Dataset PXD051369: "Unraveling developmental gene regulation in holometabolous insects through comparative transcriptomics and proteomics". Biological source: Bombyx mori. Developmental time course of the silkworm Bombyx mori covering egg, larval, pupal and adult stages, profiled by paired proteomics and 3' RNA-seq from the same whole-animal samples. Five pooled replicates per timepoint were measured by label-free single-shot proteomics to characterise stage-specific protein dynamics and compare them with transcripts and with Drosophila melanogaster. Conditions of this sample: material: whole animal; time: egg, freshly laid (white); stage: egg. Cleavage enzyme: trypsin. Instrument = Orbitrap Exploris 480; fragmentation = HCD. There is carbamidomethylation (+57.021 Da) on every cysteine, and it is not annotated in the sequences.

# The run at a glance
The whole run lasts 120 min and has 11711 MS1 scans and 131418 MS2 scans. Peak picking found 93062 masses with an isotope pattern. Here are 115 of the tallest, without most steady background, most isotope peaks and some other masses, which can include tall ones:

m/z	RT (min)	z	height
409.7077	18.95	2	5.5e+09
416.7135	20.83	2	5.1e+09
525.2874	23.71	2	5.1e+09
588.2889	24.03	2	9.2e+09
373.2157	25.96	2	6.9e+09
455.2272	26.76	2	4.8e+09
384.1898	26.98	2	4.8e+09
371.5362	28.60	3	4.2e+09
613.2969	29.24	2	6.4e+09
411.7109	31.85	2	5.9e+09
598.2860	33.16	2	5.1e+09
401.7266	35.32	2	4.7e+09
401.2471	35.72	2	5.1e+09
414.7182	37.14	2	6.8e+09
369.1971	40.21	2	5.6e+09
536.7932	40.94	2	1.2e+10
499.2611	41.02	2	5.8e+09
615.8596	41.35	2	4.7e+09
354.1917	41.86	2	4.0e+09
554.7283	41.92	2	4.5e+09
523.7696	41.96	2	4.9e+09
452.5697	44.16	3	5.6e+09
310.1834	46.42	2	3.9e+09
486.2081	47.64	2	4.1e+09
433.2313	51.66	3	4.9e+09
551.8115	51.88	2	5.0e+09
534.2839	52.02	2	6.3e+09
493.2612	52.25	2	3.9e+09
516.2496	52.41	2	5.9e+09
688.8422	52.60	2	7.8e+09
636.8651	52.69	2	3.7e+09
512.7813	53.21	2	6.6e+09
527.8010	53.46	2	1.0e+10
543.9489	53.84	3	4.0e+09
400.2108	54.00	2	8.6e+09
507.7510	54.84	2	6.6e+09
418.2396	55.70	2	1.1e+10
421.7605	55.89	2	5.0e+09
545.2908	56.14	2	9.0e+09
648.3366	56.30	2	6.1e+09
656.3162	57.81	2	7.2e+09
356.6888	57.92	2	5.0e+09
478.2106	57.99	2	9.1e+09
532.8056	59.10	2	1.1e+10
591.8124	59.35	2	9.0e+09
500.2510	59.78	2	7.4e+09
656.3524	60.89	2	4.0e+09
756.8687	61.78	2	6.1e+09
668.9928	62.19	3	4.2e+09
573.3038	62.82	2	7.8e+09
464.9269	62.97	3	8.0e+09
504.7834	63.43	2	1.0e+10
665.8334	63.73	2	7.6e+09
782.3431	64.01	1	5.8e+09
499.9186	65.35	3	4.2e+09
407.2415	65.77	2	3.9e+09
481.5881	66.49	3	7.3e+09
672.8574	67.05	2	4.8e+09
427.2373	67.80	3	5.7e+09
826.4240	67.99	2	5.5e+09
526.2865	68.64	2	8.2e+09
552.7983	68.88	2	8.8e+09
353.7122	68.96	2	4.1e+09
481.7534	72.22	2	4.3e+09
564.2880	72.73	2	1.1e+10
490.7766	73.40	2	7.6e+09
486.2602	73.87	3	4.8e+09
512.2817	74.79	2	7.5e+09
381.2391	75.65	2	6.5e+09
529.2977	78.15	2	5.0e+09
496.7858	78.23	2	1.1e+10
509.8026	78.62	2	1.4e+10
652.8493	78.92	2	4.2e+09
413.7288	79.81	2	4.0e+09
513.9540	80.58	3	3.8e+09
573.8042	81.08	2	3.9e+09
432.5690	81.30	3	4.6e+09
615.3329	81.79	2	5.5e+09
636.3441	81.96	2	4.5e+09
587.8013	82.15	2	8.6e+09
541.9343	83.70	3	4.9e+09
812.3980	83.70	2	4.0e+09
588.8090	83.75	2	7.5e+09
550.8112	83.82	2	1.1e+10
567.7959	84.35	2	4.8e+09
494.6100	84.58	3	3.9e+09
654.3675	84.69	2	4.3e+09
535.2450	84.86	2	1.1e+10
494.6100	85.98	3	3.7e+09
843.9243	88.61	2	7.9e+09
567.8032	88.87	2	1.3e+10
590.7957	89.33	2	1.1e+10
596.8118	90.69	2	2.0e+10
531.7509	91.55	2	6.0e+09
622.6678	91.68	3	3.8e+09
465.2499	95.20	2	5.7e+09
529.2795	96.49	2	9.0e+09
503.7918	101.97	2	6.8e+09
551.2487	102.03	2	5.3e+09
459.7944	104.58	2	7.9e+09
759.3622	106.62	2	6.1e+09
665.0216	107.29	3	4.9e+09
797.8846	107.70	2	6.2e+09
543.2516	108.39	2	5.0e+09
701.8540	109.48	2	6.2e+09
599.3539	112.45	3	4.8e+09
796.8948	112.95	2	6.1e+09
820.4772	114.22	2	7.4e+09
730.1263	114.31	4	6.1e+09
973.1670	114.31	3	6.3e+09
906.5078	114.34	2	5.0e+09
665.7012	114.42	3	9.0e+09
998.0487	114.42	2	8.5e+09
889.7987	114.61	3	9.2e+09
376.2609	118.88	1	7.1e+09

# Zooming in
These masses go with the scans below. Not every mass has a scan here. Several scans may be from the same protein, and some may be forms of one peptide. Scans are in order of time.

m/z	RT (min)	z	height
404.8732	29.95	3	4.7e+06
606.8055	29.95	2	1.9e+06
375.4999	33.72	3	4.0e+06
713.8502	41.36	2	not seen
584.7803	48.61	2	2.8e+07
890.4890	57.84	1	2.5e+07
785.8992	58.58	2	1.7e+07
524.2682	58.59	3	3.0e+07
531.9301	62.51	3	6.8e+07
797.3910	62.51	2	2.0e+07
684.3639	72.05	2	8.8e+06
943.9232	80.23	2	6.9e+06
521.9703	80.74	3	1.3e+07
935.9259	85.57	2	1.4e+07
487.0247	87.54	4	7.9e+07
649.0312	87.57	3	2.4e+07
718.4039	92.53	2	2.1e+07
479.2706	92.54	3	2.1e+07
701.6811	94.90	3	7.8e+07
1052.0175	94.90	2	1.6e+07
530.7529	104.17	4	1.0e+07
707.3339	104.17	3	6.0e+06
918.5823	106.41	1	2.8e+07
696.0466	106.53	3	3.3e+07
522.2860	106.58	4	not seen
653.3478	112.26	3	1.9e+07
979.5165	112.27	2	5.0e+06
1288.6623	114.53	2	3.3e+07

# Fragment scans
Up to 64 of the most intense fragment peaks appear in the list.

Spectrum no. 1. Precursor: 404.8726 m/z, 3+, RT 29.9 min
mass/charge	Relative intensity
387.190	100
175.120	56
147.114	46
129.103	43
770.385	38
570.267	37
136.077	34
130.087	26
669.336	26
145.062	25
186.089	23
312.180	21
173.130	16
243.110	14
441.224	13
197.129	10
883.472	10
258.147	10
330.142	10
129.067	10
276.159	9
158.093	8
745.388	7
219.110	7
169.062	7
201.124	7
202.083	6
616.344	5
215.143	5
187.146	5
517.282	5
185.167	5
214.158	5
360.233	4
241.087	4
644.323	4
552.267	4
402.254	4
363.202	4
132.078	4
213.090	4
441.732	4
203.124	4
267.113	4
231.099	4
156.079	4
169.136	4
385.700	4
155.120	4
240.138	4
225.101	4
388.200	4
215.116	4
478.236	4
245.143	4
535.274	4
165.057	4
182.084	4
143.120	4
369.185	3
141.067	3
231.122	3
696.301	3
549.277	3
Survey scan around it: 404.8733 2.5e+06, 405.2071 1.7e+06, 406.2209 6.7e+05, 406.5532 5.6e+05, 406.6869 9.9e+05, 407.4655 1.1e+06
Peak identities:
* 145.062 = b2
* 158.093 = y1-NH3
* 175.120 = y1
* 202.083 = b3
* 243.110 = int GGQ
* 312.180 = y2
* 330.142 = b4
* 385.700 = y6++
* 441.224 = y3
* 570.267 = y4
* 669.336 = y5
* 770.385 = y6
* 883.472 = y7
Sequence: SGGQITVEEHR
Est. probability: 99%
Source protein: Tryptophan--tRNA ligase, cytoplasmic (A0A8R1WEP8)

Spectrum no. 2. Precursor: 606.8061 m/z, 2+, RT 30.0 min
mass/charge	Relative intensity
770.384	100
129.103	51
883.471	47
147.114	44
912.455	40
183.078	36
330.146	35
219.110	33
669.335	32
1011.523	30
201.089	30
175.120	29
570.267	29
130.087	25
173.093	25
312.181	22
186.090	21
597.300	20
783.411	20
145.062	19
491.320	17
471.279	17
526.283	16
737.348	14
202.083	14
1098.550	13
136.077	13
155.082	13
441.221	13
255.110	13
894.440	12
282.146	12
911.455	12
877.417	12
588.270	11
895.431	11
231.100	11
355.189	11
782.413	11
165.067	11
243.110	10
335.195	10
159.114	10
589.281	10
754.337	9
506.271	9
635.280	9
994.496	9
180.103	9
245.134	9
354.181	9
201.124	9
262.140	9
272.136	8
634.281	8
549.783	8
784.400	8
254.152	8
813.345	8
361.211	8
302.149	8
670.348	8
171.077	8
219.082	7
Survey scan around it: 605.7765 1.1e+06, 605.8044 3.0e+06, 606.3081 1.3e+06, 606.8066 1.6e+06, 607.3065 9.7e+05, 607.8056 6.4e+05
Same neutral mass as scan 1, at another charge and at about the same time. Shared peaks include scan 1's b4, y1, y2, y3, y4, y5, y6 and y7.
Peak identities:
* 145.062 = b2
* 175.120 = y1
* 202.083 = b3
* 243.110 = int GGQ
* 302.149 = a4
* 312.181 = y2
* 330.146 = b4
* 441.221 = y3
* 506.271 = y8++
* 570.267 = y4
* 669.335 = y5
* 770.384 = y6
* 883.471 = y7
* 994.496 = y8-NH3
* 1011.523 = y8
Sequence: SGGQITVEEHR
Est. probability: 99%
Source protein: Tryptophan--tRNA ligase, cytoplasmic (A0A8R1WEP8)

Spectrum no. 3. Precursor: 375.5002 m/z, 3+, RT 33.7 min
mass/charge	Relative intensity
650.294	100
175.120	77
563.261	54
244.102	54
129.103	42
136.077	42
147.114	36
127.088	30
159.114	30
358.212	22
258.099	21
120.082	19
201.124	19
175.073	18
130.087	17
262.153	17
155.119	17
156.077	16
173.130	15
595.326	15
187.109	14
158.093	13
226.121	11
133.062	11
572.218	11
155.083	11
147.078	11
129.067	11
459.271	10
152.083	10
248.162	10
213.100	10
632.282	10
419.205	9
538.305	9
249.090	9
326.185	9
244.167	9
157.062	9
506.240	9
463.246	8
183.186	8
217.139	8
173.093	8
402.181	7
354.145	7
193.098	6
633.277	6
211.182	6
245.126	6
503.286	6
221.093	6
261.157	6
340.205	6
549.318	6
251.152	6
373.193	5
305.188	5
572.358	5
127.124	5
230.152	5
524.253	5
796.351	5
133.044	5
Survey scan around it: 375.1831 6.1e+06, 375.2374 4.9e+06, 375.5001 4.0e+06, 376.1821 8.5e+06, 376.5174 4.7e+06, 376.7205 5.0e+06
Peak identities:
* 127.088 = a2
* 155.083 = b2
* 156.077 = y1
* 213.100 = y2
* 326.185 = y3
* 463.246 = y4
* 796.351 = y7
Sequence: GPSSDSMHLGH
Est. probability: 85%
Alternatives: anything else (prob. 15%)
Source protein: Tryptophan--tRNA ligase, cytoplasmic (A0A8R1WEP8)

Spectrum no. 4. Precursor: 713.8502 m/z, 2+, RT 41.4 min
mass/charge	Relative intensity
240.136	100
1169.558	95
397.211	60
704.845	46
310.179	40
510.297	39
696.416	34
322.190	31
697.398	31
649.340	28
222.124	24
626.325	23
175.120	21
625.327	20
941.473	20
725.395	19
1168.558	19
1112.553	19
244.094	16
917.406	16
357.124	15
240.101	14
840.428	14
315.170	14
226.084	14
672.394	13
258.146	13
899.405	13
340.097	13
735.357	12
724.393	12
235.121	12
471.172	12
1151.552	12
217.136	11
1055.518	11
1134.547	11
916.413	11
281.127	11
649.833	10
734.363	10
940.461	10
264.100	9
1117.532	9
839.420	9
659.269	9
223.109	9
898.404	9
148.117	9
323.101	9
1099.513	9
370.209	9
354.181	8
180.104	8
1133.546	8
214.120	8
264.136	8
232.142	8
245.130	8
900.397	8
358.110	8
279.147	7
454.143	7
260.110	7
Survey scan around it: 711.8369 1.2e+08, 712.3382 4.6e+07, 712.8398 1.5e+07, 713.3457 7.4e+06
Peak identities:
* 240.136 = b2-H2O
* 258.146 = b2
* 310.179 = y2
* 315.170 = b3
* 354.181 = b4-H2O
* 397.211 = y3
* 510.297 = y4
* 625.327 = y5
* 626.325 = y5 M+1
* 704.845 = precursor-NH3++
* 724.393 = y6
* 725.395 = y6 M+1
* 839.420 = y7
* 840.428 = y7 M+1
* 898.404 = b9-H2O
* 899.405 = b9-H2O M+1
* 916.413 = b9
* 940.461 = y8
* 1099.513 = b11-NH3
* 1168.558 = y11
* 1169.558 = y11 M+1
Sequence: EKGGNTDVDISYK isolated at M+1
Est. probability: 99%
Source protein: Tryptophan--tRNA ligase, cytoplasmic (A0A8R1WEP8)

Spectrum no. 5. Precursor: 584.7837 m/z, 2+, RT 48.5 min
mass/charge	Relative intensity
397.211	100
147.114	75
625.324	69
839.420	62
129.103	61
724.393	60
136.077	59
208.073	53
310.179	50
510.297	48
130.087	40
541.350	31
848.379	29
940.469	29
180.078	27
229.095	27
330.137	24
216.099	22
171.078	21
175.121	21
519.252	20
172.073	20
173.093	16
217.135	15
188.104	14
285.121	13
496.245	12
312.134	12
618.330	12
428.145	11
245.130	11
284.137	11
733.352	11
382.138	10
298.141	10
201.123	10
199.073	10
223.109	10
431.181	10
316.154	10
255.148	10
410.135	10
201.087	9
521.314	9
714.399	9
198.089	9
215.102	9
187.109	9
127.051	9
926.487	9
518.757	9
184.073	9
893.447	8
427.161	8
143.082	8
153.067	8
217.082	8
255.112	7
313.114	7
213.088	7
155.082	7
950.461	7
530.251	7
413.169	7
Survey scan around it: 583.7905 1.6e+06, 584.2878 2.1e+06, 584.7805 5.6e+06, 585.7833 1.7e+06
Peak identities:
* 129.103 = y1-H2O
* 130.087 = y1-NH3
* 136.077 = Y immonium
* 147.114 = y1
* 172.073 = int GN
* 187.109 = int DV-CO
* 188.104 = int NT-CO
* 198.089 = int NT-H2O
* 199.073 = int TD-H2O
* 201.123 = int IS
* 215.102 = int DV
* 216.099 = int NT
* 217.082 = int TD
* 229.095 = b3
* 298.141 = int TDV-H2O
* 310.179 = y2
* 312.134 = b4-H2O
* 313.114 = b4-NH3
* 316.154 = int TDV
* 397.211 = y3
* 427.161 = b5-H2O
* 428.145 = b5-NH3
* 431.181 = int TDVD
* 510.297 = y4
* 518.757 = y9-H2O++
* 519.252 = y9-NH3++
* 625.324 = y5
* 724.393 = y6
* 839.420 = y7
* 940.469 = y8
Sequence: GGNTDVDISYK
Est. probability: 99%
Source protein: Tryptophan--tRNA ligase, cytoplasmic (A0A8R1WEP8)

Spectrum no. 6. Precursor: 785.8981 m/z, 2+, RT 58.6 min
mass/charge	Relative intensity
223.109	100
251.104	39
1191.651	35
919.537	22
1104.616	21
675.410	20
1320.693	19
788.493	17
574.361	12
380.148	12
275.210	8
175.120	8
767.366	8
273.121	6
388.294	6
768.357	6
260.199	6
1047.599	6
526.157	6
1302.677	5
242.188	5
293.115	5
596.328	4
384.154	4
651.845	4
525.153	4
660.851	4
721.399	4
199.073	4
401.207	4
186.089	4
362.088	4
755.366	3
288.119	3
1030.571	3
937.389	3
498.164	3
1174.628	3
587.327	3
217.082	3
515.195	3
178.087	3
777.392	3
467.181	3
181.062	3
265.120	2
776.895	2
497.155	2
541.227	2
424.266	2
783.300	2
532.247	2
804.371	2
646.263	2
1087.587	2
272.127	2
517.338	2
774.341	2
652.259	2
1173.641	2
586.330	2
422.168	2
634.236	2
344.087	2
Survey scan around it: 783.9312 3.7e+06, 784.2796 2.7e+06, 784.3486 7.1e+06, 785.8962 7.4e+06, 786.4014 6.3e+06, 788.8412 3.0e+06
Peak identities:
* 186.089 = int GQ
* 199.073 = int ES-H2O
* 217.082 = int ES
* 223.109 = a2
* 242.188 = int LK
* 251.104 = b2
* 265.120 = int YE-CO
* 273.121 = int SGQ
* 275.210 = y2
* 288.119 = int TGE
* 293.115 = int YE
* 380.148 = b3
* 388.294 = y3
* 401.207 = int LTGE
* 467.181 = b4
* 517.338 = y4
* 574.361 = y5
* 587.327 = y11-H2O++
* 596.328 = y11++
* 651.845 = y12-H2O++
* 652.259 = b6
* 660.851 = y12++
* 675.410 = y6
* 776.895 = precursor-H2O++
* 777.392 = precursor-NH3++
* 783.300 = b7
* 788.493 = y7
* 919.537 = y8
* 1030.571 = y9-NH3
* 1047.599 = y9
* 1087.587 = y10-NH3
* 1104.616 = y10
* 1173.641 = y11-H2O
* 1174.628 = y11-NH3
* 1191.651 = y11
* 1302.677 = y12-H2O
* 1320.693 = y12
Sequence: SYESGQMLTGELKK
Est. probability: 99%
Source protein: Tryptophan--tRNA ligase, cytoplasmic (A0A8R1WEP8)

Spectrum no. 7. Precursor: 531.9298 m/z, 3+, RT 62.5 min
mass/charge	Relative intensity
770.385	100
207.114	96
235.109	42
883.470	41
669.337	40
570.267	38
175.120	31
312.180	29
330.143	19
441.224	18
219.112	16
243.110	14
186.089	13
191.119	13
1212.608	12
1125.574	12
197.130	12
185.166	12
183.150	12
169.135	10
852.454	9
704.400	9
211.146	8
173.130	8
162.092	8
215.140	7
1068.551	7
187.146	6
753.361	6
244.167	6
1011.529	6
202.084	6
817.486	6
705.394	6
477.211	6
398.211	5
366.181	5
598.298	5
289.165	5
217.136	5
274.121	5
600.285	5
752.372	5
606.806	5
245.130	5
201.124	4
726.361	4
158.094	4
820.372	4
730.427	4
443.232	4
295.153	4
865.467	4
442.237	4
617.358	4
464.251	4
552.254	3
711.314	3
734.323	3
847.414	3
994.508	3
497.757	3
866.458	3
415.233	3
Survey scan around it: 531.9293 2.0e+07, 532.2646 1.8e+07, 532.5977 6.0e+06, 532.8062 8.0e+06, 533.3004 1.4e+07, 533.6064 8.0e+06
Relative to scan 2, this peptide measures about 381.17 Da heavier. Shared peaks include scan 2's y1, y2, y3, y4, y5, y6, y7 and y8. Shifted by that mass: that scan's b4 to 711.314 (b7 here).
Peak identities:
* 158.094 = y1-NH3
* 173.130 = int TV-CO
* 175.120 = y1
* 186.089 = int GQ
* 187.146 = int IT-CO
* 197.130 = int IT-H2O
* 201.124 = int TV
* 202.084 = int SGG
* 207.114 = a2
* 215.140 = int IT
* 235.109 = b2
* 243.110 = int GGQ
* 295.153 = y2-NH3
* 312.180 = y2
* 330.143 = int SGGQ
* 441.224 = y3
* 442.237 = y7++
* 497.757 = y8-NH3++
* 552.254 = y4-H2O
* 570.267 = y4
* 598.298 = y11-NH3++
* 606.806 = y11++
* 669.337 = y5
* 711.314 = b7
* 752.372 = y6-H2O
* 753.361 = y6-NH3
* 770.385 = y6
* 865.467 = y7-H2O
* 883.470 = y7
* 994.508 = y8-NH3
* 1011.529 = y8
* 1068.551 = y9
* 1125.574 = y10
* 1212.608 = y11
Sequence: YAFSGGQITVEEHR
Est. probability: 99%
Source protein: Tryptophan--tRNA ligase, cytoplasmic (A0A8R1WEP8)

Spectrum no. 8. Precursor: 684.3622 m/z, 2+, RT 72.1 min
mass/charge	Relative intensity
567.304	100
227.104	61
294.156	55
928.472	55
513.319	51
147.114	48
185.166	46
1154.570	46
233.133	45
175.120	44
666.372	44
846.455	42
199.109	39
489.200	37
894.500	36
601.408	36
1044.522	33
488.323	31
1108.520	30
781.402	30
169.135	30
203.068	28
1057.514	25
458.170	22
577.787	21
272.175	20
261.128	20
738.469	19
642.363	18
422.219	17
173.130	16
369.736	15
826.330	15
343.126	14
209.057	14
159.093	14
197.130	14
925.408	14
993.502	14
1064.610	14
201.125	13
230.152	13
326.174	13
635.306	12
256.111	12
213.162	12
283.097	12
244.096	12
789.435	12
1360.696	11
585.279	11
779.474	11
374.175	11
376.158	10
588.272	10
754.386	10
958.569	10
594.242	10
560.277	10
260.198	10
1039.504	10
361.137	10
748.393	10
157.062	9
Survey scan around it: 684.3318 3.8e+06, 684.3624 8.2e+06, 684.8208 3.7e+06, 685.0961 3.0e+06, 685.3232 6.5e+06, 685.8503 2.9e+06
Peak identities:
* 147.114 = y1
* 203.068 = b2
* 260.198 = y2
* 343.126 = b4-H2O
* 361.137 = b4
* 779.474 = y6
* 894.500 = y7
* 1064.610 = y9
* 1108.520 = b10
Sequence: SDTGIDYDKLIK
Est. probability: 90%
Source protein: Tryptophan--tRNA ligase, cytoplasmic (A0A8R1WEP8)
Probably mixed in: VIPEFDVPGHTR, charge 2, m/z 683.86; its peaks: y1 175.120, b2 213.162, y5 567.304, y6 666.372, y7 781.402, y8 928.472, y9 1057.514, y10 1154.570

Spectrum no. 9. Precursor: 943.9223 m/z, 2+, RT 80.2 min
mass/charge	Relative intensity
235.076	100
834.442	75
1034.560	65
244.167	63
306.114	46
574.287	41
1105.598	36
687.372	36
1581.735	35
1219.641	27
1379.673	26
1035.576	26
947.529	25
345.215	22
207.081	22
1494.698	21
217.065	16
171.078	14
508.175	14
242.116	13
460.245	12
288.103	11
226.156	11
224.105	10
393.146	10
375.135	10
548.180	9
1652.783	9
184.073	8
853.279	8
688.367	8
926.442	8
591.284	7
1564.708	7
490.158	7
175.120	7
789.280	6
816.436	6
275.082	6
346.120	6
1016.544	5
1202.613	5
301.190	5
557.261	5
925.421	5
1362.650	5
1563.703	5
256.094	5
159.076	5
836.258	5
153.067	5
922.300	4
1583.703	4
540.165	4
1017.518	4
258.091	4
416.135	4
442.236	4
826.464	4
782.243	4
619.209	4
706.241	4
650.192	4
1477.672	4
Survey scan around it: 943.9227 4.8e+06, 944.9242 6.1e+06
Peak identities:
* 159.076 = int SA
* 171.078 = b2-CH4SO
* 207.081 = a2
* 217.065 = b2-H2O
* 226.156 = y2-H2O
* 235.076 = b2
* 242.116 = b3-CH4SO
* 244.167 = y2
* 275.082 = int CN
* 288.103 = b3-H2O
* 306.114 = b3
* 345.215 = y3
* 346.120 = int CNA
* 375.135 = b4-H2O
* 393.146 = b4
* 442.236 = y4-H2O
* 460.245 = y4
* 508.175 = b5
* 557.261 = y5-NH3
* 574.287 = y5
* 650.192 = b6-H2O
* 687.372 = y6
* 782.243 = b7
* 816.436 = y7-H2O
* 834.442 = y7
* 836.258 = b8-NH3
* 947.529 = y8
* 1016.544 = y9-H2O
* 1034.560 = y9
* 1105.598 = y10
* 1202.613 = y11-NH3
* 1219.641 = y11
* 1362.650 = y12-NH3
* 1379.673 = y12
* 1477.672 = y13-NH3
* 1494.698 = y13
* 1564.708 = y14-NH3
* 1581.735 = y14
* 1652.783 = y15
Sequence: M(ox)SASDCNASIFLNDTPK
Est. probability: 99%
Source protein: Tryptophan--tRNA ligase, cytoplasmic (A0A8R1WEP8)

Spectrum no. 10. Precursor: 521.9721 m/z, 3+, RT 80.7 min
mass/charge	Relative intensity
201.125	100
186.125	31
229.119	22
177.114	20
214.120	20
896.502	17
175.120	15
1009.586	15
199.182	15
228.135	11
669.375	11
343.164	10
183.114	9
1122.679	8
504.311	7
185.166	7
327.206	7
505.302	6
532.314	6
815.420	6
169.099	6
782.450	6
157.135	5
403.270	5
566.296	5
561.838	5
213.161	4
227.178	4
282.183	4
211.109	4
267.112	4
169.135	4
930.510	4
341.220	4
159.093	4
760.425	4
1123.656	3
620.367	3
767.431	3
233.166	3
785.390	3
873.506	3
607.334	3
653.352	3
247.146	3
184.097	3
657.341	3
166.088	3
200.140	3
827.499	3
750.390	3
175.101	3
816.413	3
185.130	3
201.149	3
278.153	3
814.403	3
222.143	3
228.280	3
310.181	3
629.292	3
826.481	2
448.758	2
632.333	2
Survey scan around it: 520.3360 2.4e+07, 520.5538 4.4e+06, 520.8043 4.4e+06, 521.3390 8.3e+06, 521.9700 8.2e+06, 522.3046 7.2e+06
Peak identities:
* 185.166 = int VI-CO
* 186.125 = int GK
* 199.182 = int IL-CO
* 200.140 = int LN-CO
* 201.125 = a2
* 211.109 = b2-H2O
* 213.161 = int VI
* 214.120 = int NV
* 227.178 = int IL
* 228.135 = int LN
* 229.119 = b2
* 267.112 = int HE
* 327.206 = int LNV
* 341.220 = int ILN
* 343.164 = b3
* 403.270 = y4
* 448.758 = y8++
* 505.302 = y9++
* 532.314 = y5
* 561.838 = y10++
* 669.375 = y6
* 782.450 = b7
* 896.502 = y8
* 1009.586 = y9
* 1122.679 = y10
Sequence: DLNVILNLHEAGKK
Est. probability: 99%
Source protein: Tryptophan--tRNA ligase, cytoplasmic (A0A8R1WEP8)

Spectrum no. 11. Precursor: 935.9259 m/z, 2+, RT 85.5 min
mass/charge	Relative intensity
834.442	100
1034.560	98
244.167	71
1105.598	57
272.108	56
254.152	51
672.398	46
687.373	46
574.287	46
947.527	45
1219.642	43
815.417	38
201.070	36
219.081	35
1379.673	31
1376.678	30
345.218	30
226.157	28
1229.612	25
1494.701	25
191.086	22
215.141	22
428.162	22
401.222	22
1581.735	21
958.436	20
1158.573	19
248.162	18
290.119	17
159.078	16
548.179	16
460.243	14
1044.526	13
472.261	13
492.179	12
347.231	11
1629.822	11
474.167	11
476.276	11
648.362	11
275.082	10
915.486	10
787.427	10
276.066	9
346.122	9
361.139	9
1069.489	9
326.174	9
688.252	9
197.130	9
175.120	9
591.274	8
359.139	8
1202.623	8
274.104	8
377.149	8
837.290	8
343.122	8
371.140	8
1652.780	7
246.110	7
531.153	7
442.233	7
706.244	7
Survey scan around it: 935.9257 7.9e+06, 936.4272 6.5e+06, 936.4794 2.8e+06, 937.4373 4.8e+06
Relative to scan 9, this peptide measures about 15.99 Da lighter. Recurring here: that scan's y8, y9, y10, y11, y12, y13, y14 and y15. Shifted by that mass: scan 9's b2 to 219.081, b3 to 290.119, b4 to 377.149, b5 to 492.179.
Peak identities:
* 159.078 = int SA
* 191.086 = a2
* 201.070 = b2-H2O
* 219.081 = b2
* 226.157 = y2-H2O
* 244.167 = y2
* 246.110 = int SAS
* 272.108 = b3-H2O
* 274.104 = int ASD
* 275.082 = int CN
* 276.066 = int DC
* 290.119 = b3
* 345.218 = y3
* 346.122 = int CNA
* 359.139 = b4-H2O
* 361.139 = int SASD
* 377.149 = b4
* 442.233 = y4-H2O
* 460.243 = y4
* 474.167 = b5-H2O
* 492.179 = b5
* 574.287 = y5
* 687.373 = y6
* 834.442 = y7
* 837.290 = b8
* 947.527 = y8
* 1034.560 = y9
* 1105.598 = y10
* 1202.623 = y11-NH3
* 1219.642 = y11
* 1379.673 = y12
* 1494.701 = y13
* 1581.735 = y14
* 1652.780 = y15
Sequence: MSASDCNASIFLNDTPK
Est. probability: 99%
Source protein: Tryptophan--tRNA ligase, cytoplasmic (A0A8R1WEP8)

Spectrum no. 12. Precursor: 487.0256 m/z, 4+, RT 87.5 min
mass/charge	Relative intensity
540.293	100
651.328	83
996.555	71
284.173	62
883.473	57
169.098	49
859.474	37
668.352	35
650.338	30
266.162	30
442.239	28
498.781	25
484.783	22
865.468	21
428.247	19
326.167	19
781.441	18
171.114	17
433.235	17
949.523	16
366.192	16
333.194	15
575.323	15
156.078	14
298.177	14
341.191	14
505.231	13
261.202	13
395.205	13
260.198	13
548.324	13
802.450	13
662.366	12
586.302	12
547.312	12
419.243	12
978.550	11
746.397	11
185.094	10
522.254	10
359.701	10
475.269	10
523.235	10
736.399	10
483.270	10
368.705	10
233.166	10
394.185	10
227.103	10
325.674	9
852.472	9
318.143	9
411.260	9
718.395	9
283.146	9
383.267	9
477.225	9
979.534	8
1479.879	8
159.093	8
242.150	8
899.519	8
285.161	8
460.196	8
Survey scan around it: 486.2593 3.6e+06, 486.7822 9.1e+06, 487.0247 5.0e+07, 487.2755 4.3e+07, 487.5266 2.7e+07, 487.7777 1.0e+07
Peak identities:
* 169.098 = int PA
* 185.094 = b2
* 242.150 = int LQ
* 266.162 = y2-H2O
* 284.173 = y2
* 298.177 = b3
* 326.167 = y6-NH3++
* 359.701 = b7-H2O++
* 368.705 = b7++
* 383.267 = a4
* 394.185 = int GAQH
* 395.205 = y3-NH3
* 411.260 = b4
* 433.235 = b8-H2O++
* 442.239 = b8++
* 475.269 = y9++
* 483.270 = y4
* 498.781 = b9++
* 540.293 = y5
* 547.312 = b10++
* 548.324 = b5
* 651.328 = y6-NH3
* 668.352 = y6
* 718.395 = b7-H2O
* 736.399 = b7
* 781.441 = y7
* 852.472 = y8
* 865.468 = b8-H2O
* 883.473 = b8
* 949.523 = y9
* 978.550 = b9-H2O
* 996.555 = b9
Sequence: PSLIHSTFLPALQGAQHK
Est. probability: 99%
Source protein: Tryptophan--tRNA ligase, cytoplasmic (A0A8R1WEP8)

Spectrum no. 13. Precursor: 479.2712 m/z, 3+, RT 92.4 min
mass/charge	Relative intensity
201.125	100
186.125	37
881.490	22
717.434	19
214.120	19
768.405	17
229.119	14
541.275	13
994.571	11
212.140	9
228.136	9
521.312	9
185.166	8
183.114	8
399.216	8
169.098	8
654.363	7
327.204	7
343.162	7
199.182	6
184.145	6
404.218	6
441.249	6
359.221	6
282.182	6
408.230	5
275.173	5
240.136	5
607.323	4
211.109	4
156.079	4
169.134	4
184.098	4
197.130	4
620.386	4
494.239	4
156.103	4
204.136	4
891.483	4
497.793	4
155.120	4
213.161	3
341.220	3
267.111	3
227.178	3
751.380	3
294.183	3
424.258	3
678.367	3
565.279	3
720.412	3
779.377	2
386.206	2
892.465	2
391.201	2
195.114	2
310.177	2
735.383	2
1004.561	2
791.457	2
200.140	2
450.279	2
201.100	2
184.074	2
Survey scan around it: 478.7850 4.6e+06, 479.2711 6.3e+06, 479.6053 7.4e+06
Compared with scan 10, the neutral mass is about 128.10 Da lighter. Recurring here: that scan's b2 and b3. Shifted by that mass: that scan's y4 to 275.173 (y3 here), y5 to 404.218 (y4 here), y6 to 541.275 (y5 here), y8 to 768.405 (y7 here), y9 to 881.490 (y8 here).
Peak identities:
* 185.166 = int VI-CO
* 186.125 = y2-H2O
* 199.182 = int IL-CO
* 200.140 = int LN-CO
* 201.125 = a2
* 204.136 = y2
* 211.109 = b2-H2O
* 213.161 = int VI
* 214.120 = int NV
* 227.178 = int IL
* 228.136 = int LN
* 229.119 = b2
* 267.111 = int HE
* 275.173 = y3
* 327.204 = int LNV
* 341.220 = int ILN
* 343.162 = b3
* 386.206 = y4-H2O
* 404.218 = y4
* 441.249 = y8++
* 494.239 = int NLHE
* 497.793 = y9++
* 541.275 = y5
* 654.363 = y6
* 751.380 = y7-NH3
* 768.405 = y7
* 881.490 = y8
* 994.571 = y9
Sequence: DLNVILNLHEAGK
Est. probability: 99%
Source protein: Tryptophan--tRNA ligase, cytoplasmic (A0A8R1WEP8)

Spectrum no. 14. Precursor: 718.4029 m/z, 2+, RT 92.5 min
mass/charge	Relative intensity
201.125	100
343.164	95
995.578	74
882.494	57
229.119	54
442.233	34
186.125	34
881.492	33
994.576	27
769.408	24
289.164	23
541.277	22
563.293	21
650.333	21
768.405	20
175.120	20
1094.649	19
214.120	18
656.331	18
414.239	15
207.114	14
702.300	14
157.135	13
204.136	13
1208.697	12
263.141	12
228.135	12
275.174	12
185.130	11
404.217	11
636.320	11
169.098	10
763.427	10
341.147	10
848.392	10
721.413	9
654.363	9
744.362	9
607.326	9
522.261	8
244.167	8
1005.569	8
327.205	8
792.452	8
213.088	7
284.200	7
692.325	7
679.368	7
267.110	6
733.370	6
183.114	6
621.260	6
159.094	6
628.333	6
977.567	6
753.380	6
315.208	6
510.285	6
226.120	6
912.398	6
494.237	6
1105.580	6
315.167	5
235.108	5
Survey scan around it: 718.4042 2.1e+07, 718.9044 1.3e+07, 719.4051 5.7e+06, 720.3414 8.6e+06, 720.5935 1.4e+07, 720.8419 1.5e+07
The same neutral mass as scan 13, in a different charge state and at about the same time. Recurring here: scan 13's y2, y3, y4, y5, y6, y7, y8 and y9.
Peak identities:
* 186.125 = y2-H2O
* 201.125 = a2
* 204.136 = y2
* 229.119 = b2
* 275.174 = y3
* 315.167 = a3
* 327.205 = int LNV
* 343.164 = b3
* 404.217 = y4
* 414.239 = a4
* 442.233 = b4
* 494.237 = int NLHE
* 541.277 = y5
* 654.363 = y6
* 768.405 = y7
* 881.492 = y8
* 994.576 = y9
Sequence: DLNVILNLHEAGK
Est. probability: 99%
Source protein: Tryptophan--tRNA ligase, cytoplasmic (A0A8R1WEP8)

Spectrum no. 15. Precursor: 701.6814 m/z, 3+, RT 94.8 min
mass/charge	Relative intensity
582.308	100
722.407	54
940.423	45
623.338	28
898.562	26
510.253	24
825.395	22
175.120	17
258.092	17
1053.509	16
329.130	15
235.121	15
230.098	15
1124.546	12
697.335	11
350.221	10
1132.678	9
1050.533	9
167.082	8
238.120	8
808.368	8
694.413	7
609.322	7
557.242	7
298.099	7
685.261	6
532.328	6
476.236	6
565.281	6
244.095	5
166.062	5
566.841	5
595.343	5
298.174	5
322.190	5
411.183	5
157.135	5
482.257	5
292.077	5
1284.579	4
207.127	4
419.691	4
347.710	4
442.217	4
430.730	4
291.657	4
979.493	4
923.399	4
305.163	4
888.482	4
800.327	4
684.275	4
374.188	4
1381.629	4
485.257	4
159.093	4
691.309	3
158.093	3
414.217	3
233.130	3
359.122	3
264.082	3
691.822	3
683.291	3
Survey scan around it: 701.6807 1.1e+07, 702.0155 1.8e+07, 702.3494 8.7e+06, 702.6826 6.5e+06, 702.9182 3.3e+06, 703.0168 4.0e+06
Peak identities:
* 158.093 = y1-NH3
* 175.120 = y1
* 230.098 = int PC-CO
* 244.095 = int DQ
* 258.092 = int PC
* 291.657 = y4++
* 298.099 = int HC
* 305.163 = y2-NH3
* 322.190 = y2
* 329.130 = int PCA
* 350.221 = b3
* 359.122 = int DQD
* 411.183 = int HCL
* 442.217 = int PCAI
* 482.257 = a4
* 485.257 = y3
* 510.253 = b4
* 557.242 = int PCAID
* 565.281 = y4-NH3
* 582.308 = y4
* 595.343 = a5
* 623.338 = b5
* 694.413 = a6
* 697.335 = y5
* 722.407 = b6
* 808.368 = y6-NH3
* 825.395 = y6
* 923.399 = y7-NH3
* 940.423 = y7
* 979.493 = b8
* 1050.533 = b9
* 1053.509 = y8
* 1124.546 = y9
* 1284.579 = y10
* 1381.629 = y11
Sequence: IVHCLVPCAIDQDPYFR
Est. probability: 99%
Source protein: Tryptophan--tRNA ligase, cytoplasmic (A0A8R1WEP8)

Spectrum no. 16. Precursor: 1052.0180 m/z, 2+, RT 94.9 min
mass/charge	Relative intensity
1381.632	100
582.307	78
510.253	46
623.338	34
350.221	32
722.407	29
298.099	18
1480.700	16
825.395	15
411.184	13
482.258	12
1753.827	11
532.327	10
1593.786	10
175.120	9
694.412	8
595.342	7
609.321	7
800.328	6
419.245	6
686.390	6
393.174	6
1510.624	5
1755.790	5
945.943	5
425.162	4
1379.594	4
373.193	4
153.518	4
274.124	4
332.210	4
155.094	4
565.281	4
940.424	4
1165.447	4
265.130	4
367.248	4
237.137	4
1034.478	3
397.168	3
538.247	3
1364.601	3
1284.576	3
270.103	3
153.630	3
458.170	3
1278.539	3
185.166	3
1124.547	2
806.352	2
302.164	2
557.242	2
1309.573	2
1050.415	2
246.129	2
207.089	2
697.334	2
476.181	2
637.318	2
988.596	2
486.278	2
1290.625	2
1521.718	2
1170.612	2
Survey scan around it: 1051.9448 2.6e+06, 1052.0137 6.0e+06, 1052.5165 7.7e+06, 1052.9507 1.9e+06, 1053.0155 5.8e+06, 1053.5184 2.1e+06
The same neutral mass as scan 15, at another charge and at about the same time. Recurring here: that scan's y1, y4, y5, y6, y7, y9, y10 and y11.
Peak identities:
* 175.120 = y1
* 185.166 = a2
* 237.137 = int VH
* 246.129 = int CL-CO
* 270.103 = int HC-CO
* 274.124 = int CL
* 298.099 = int HC
* 332.210 = b3-H2O
* 350.221 = b3
* 373.193 = int CLV
* 397.168 = int VHC
* 411.184 = int HCL
* 482.258 = a4
* 510.253 = b4
* 557.242 = int PCAID
* 565.281 = y4-NH3
* 582.307 = y4
* 595.342 = a5
* 623.338 = b5
* 694.412 = a6
* 697.334 = y5
* 722.407 = b6
* 825.395 = y6
* 940.424 = y7
* 945.943 = y15++
* 1124.547 = y9
* 1284.576 = y10
* 1364.601 = y11-NH3
* 1381.632 = y11
* 1480.700 = y12
* 1521.718 = b13
* 1593.786 = y13
* 1753.827 = y14
Sequence: IVHCLVPCAIDQDPYFR
Est. probability: 99%
Source protein: Tryptophan--tRNA ligase, cytoplasmic (A0A8R1WEP8)

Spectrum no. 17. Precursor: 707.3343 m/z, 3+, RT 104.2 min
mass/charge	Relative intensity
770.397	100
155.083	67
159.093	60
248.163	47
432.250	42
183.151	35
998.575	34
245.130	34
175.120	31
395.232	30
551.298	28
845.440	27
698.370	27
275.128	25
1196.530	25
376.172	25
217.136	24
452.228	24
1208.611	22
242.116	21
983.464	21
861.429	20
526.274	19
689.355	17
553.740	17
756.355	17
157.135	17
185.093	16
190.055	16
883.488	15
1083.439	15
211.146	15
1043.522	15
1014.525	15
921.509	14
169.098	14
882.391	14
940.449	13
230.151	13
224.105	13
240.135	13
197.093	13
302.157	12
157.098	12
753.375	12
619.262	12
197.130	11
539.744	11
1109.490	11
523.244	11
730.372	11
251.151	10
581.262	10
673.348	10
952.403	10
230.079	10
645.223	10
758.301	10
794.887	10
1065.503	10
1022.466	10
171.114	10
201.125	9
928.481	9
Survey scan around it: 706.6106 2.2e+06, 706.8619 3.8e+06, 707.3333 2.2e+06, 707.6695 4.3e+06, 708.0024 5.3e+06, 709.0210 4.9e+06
Peak identities:
* 155.083 = b2
* 224.105 = b3-H2O
* 230.151 = y2-H2O
* 242.116 = b3
* 248.163 = y2
* 376.172 = int PFM
* 395.232 = y3
* 523.244 = int PFMF
* 526.274 = y4
* 553.740 = b11++
* 619.262 = b12++
* 673.348 = y5
* 753.375 = y6-NH3
* 770.397 = y6
* 883.488 = y7
* 983.464 = y17++
* 1014.525 = y8
* 1208.611 = y10
Sequence: GPSSDSMHLGHMIPFMFTK
Est. probability: 99%
Source protein: Tryptophan--tRNA ligase, cytoplasmic (A0A8R1WEP8)

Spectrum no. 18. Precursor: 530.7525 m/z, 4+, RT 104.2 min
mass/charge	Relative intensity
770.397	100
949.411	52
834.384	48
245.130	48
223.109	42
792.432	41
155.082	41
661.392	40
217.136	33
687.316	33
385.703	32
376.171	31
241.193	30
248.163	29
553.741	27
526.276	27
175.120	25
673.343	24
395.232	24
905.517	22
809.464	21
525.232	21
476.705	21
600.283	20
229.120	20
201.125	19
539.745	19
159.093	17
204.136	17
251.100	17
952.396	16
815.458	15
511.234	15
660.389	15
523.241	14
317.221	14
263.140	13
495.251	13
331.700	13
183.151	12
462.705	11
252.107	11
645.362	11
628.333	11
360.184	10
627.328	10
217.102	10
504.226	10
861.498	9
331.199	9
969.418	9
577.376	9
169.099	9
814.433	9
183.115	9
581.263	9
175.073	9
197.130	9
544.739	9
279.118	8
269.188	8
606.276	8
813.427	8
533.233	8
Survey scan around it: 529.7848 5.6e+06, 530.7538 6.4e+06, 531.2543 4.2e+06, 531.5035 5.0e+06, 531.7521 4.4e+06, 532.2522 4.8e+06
The same neutral mass as scan 17, at another charge and at about the same time. Shared peaks include scan 17's b2, b11++, y2, y3, y4, y5 and y6.
Peak identities:
* 155.082 = b2
* 248.163 = y2
* 376.171 = int PFM
* 385.703 = y6++
* 395.232 = y3
* 523.241 = int PFMF
* 526.276 = y4
* 544.739 = b11-H2O++
* 553.741 = b11++
* 673.343 = y5
* 770.397 = y6
* 969.418 = b10
Sequence: GPSSDSMHLGHMIPFMFTK
Est. probability: 90%
Source protein: Tryptophan--tRNA ligase, cytoplasmic (A0A8R1WEP8)
Probably mixed in: IDFSYFDR, charge 2, m/z 531.75; its peaks: y1 175.120, b2 229.120, y4 600.283, y5 687.316, y6 834.384, y7 949.411

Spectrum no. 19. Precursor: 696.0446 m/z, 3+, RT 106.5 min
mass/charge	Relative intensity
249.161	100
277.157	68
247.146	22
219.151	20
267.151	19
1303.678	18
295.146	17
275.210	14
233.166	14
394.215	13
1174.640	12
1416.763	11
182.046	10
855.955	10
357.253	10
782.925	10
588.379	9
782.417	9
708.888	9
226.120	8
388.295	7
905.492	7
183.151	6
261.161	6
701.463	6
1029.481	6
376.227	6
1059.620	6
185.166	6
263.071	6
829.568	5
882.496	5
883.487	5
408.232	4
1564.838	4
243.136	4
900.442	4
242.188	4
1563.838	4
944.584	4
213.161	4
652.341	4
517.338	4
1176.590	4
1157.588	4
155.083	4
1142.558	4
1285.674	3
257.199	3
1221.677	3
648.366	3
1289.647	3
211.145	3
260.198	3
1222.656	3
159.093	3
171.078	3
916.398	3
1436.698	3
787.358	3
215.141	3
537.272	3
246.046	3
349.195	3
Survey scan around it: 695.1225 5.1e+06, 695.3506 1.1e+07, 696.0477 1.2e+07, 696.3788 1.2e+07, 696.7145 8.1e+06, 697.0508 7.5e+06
Peak identities:
* 185.166 = int LV-CO
* 213.161 = int LV
* 215.141 = int LE-CO
* 219.151 = int VF-CO
* 233.166 = int FL-CO
* 242.188 = int KL
* 243.136 = int LE
* 247.146 = int VF
* 249.161 = a2
* 257.199 = y2-H2O
* 261.161 = int FL
* 267.151 = int FF-CO
* 275.210 = y2
* 277.157 = b2
* 295.146 = int FF
* 376.227 = b3
* 388.295 = y3
* 394.215 = int VFF
* 408.232 = int FFL
* 517.338 = y4
* 537.272 = int FFLE
* 588.379 = y5
* 652.341 = y11++
* 701.463 = y6
* 708.888 = y12++
* 782.417 = y13++
* 782.925 = y13++ M+1
* 829.568 = y7
* 855.955 = y14++
* 905.492 = y15++
* 944.584 = y8
* 1059.620 = y9
* 1142.558 = b9
* 1174.640 = y10
* 1285.674 = y11-H2O
* 1303.678 = y11
* 1416.763 = y12
* 1563.838 = y13
* 1564.838 = y13 M+1
Sequence: YLVFFLEDDDKLAEIKK
Est. probability: 99%
Source protein: Tryptophan--tRNA ligase, cytoplasmic (A0A8R1WEP8)

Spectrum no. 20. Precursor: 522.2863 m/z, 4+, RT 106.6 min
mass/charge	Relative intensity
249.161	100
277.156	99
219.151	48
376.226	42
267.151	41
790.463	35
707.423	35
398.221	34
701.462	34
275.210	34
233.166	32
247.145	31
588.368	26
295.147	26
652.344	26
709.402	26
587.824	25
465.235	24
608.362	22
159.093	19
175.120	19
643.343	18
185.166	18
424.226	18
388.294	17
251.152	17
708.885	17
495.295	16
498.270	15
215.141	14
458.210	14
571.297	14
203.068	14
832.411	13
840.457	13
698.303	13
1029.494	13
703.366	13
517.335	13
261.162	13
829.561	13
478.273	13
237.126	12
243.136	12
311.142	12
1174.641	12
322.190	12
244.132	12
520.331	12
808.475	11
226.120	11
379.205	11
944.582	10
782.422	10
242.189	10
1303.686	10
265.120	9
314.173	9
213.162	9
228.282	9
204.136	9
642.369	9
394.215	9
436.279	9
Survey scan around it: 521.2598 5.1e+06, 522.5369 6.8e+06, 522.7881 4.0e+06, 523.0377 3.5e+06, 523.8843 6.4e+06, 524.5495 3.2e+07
The same neutral mass as scan 19, in a different charge state and at about the same time. Shared peaks include scan 19's y6, y7, y8, y10, y11, y11++, y12++ and y13++.
Peak identities:
* 249.161 = a2
* 275.210 = y2
* 277.156 = b2
* 314.173 = int LAE
* 376.226 = b3
* 388.294 = y3
* 394.215 = int VFF
* 517.335 = y4
* 587.824 = y10++
* 588.368 = y5
* 643.343 = y11-H2O++
* 652.344 = y11++
* 701.462 = y6
* 708.885 = y12++
* 782.422 = y13++
* 829.561 = y7
* 944.582 = y8
* 1174.641 = y10
* 1303.686 = y11
Sequence: YLVFFLEDDDKLAEIKK
Est. probability: 99%
Source protein: Tryptophan--tRNA ligase, cytoplasmic (A0A8R1WEP8)

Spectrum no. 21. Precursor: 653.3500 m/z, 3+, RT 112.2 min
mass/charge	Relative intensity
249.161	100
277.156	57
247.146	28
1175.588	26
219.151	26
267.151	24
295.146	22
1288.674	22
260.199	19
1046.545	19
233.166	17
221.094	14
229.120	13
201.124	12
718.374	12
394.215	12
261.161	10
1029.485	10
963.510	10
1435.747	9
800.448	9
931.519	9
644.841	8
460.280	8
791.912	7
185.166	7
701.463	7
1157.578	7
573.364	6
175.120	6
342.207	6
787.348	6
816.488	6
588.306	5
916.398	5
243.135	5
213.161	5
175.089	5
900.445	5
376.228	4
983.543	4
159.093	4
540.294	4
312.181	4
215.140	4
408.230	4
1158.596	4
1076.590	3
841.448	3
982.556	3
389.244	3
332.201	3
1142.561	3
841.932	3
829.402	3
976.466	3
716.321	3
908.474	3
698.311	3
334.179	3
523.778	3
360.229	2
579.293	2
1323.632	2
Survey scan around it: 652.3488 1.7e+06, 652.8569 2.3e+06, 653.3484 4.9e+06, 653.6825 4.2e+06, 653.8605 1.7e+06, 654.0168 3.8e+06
Against scan 19, the neutral mass is about 128.08 Da lighter. The peaks in common include that scan's b2, b3 and b9. Moved by the same mass: that scan's y4 to 389.244 (y3 here), y8 to 816.488 (y7 here), y9 to 931.519 (y8 here), y10 to 1046.545 (y9 here), y11 to 1175.588 (y10 here).
Peak identities:
* 185.166 = int LV-CO
* 213.161 = int LV
* 215.140 = int LE-CO
* 219.151 = int VF-CO
* 233.166 = int FL-CO
* 243.135 = int LE
* 247.146 = int VF
* 249.161 = a2
* 260.199 = y2
* 261.161 = int FL
* 267.151 = int FF-CO
* 277.156 = b2
* 295.146 = int FF
* 360.229 = int LVF
* 376.228 = b3
* 389.244 = y3
* 394.215 = int VFF
* 408.230 = int FFL
* 460.280 = y4
* 523.778 = y9++
* 573.364 = y5
* 579.293 = y10-H2O++
* 644.841 = y11++
* 701.463 = y6
* 718.374 = y12++
* 791.912 = y13++
* 816.488 = y7
* 841.448 = y14++
* 931.519 = y8
* 1046.545 = y9
* 1142.561 = b9
* 1157.578 = y10-H2O
* 1175.588 = y10
* 1288.674 = y11
* 1435.747 = y12
Sequence: YLVFFLEDDDKLAEIK
Est. probability: 99%
Source protein: Tryptophan--tRNA ligase, cytoplasmic (A0A8R1WEP8)

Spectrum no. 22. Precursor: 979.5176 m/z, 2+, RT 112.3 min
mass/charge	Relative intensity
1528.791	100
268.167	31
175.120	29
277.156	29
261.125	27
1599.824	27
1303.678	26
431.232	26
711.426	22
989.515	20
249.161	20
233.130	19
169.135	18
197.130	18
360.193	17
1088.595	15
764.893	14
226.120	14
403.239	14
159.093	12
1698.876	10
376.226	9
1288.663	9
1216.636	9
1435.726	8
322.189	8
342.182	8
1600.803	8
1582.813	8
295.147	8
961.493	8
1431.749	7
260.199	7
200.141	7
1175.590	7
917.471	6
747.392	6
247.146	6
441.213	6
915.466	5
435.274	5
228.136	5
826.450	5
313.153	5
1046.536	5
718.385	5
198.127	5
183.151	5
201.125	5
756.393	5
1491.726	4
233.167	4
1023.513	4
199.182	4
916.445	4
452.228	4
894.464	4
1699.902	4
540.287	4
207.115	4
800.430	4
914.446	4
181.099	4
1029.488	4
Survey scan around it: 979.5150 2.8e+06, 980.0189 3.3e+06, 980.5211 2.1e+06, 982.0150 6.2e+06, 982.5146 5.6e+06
Same neutral mass as scan 21, in a different charge state and at about the same time. Shared peaks include scan 21's b2, b3, y2, y9, y10, y11, y12 and y12++.
Peak identities:
* 249.161 = a2
* 260.199 = y2
* 277.156 = b2
* 376.226 = b3
* 718.385 = y12++
* 894.464 = b7-H2O
* 1046.536 = y9
* 1175.590 = y10
* 1288.663 = y11
* 1435.726 = y12
* 1582.813 = y13
Sequence: YLVFFLEDDDKLAEIK
Est. probability: 90%
Source protein: Tryptophan--tRNA ligase, cytoplasmic (A0A8R1WEP8)

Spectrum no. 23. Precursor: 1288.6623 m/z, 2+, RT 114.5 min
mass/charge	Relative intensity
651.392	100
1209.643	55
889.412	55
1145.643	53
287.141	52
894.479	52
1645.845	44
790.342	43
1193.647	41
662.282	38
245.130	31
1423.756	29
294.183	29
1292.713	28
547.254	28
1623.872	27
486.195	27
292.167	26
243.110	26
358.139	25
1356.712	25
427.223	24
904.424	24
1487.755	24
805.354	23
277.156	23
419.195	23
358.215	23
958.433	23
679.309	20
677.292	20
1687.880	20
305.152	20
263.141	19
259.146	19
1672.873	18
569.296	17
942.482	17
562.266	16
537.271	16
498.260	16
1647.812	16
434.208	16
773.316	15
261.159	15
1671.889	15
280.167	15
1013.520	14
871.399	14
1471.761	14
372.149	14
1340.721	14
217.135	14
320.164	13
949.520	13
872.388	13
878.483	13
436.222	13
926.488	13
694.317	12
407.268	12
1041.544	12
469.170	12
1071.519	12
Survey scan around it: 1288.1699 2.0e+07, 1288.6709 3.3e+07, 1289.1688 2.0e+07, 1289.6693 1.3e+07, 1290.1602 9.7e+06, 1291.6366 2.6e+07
Peak identities:
* 261.159 = y2
* 537.271 = y4
* 894.479 = y7
* 1041.544 = y8
* 1645.845 = y14
Sequence: ITFPSIEAAPAFSTTFPFIFENK isolated at M+1
Est. probability: 60%
Alternatives: anything else (prob. 40%)
Source protein: Tryptophan--tRNA ligase, cytoplasmic (A0A8R1WEP8), if the peptide is right

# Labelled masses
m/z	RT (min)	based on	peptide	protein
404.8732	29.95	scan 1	SGGQITVEEHR	Tryptophan--tRNA ligase, cytoplasmic (A0A8R1WEP8)
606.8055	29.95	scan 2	SGGQITVEEHR	Tryptophan--tRNA ligase, cytoplasmic (A0A8R1WEP8)
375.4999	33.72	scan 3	GPSSDSMHLGH	Tryptophan--tRNA ligase, cytoplasmic (A0A8R1WEP8)
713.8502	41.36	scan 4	EKGGNTDVDISYK isolated at M+1	Tryptophan--tRNA ligase, cytoplasmic (A0A8R1WEP8)
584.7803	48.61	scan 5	GGNTDVDISYK	Tryptophan--tRNA ligase, cytoplasmic (A0A8R1WEP8)
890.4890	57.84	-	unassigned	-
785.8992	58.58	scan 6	SYESGQMLTGELKK	Tryptophan--tRNA ligase, cytoplasmic (A0A8R1WEP8)
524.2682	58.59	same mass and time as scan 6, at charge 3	SYESGQMLTGELKK	Tryptophan--tRNA ligase, cytoplasmic (A0A8R1WEP8)
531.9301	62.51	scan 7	YAFSGGQITVEEHR	Tryptophan--tRNA ligase, cytoplasmic (A0A8R1WEP8)
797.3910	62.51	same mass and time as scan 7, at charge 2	YAFSGGQITVEEHR	Tryptophan--tRNA ligase, cytoplasmic (A0A8R1WEP8)
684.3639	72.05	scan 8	SDTGIDYDKLIK	Tryptophan--tRNA ligase, cytoplasmic (A0A8R1WEP8)
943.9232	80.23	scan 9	M(ox)SASDCNASIFLNDTPK	Tryptophan--tRNA ligase, cytoplasmic (A0A8R1WEP8)
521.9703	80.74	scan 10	DLNVILNLHEAGKK	Tryptophan--tRNA ligase, cytoplasmic (A0A8R1WEP8)
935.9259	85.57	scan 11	MSASDCNASIFLNDTPK	Tryptophan--tRNA ligase, cytoplasmic (A0A8R1WEP8)
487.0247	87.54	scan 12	PSLIHSTFLPALQGAQHK	Tryptophan--tRNA ligase, cytoplasmic (A0A8R1WEP8)
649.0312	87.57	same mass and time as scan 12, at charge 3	PSLIHSTFLPALQGAQHK	Tryptophan--tRNA ligase, cytoplasmic (A0A8R1WEP8)
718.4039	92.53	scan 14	DLNVILNLHEAGK	Tryptophan--tRNA ligase, cytoplasmic (A0A8R1WEP8)
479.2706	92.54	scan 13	DLNVILNLHEAGK	Tryptophan--tRNA ligase, cytoplasmic (A0A8R1WEP8)
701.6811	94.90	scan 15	IVHCLVPCAIDQDPYFR	Tryptophan--tRNA ligase, cytoplasmic (A0A8R1WEP8)
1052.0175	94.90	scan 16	IVHCLVPCAIDQDPYFR	Tryptophan--tRNA ligase, cytoplasmic (A0A8R1WEP8)
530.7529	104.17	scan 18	GPSSDSMHLGHMIPFMFTK	Tryptophan--tRNA ligase, cytoplasmic (A0A8R1WEP8)
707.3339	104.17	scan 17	GPSSDSMHLGHMIPFMFTK	Tryptophan--tRNA ligase, cytoplasmic (A0A8R1WEP8)
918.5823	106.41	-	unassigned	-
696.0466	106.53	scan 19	YLVFFLEDDDKLAEIKK	Tryptophan--tRNA ligase, cytoplasmic (A0A8R1WEP8)
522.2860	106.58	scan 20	YLVFFLEDDDKLAEIKK	Tryptophan--tRNA ligase, cytoplasmic (A0A8R1WEP8)
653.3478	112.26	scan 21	YLVFFLEDDDKLAEIK	Tryptophan--tRNA ligase, cytoplasmic (A0A8R1WEP8)
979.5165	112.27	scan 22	YLVFFLEDDDKLAEIK	Tryptophan--tRNA ligase, cytoplasmic (A0A8R1WEP8)
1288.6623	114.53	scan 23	ITFPSIEAAPAFSTTFPFIFENK isolated at M+1 (uncertain)	Tryptophan--tRNA ligase, cytoplasmic (A0A8R1WEP8), if the peptide is right

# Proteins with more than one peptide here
- Scans 1, 2, 3, 4, 5, 6, 7, 8, 9, 10, 11, 12, 13, 14, 15, 16, 17, 18, 19, 20, 21 and 22: 15 peptides of Tryptophan--tRNA ligase, cytoplasmic (A0A8R1WEP8). These scans cover residues 27-38, 75-88, 96-114, 234-250, 264-298 and 307-364 of its 400 residues. Scan 23 may belong here too.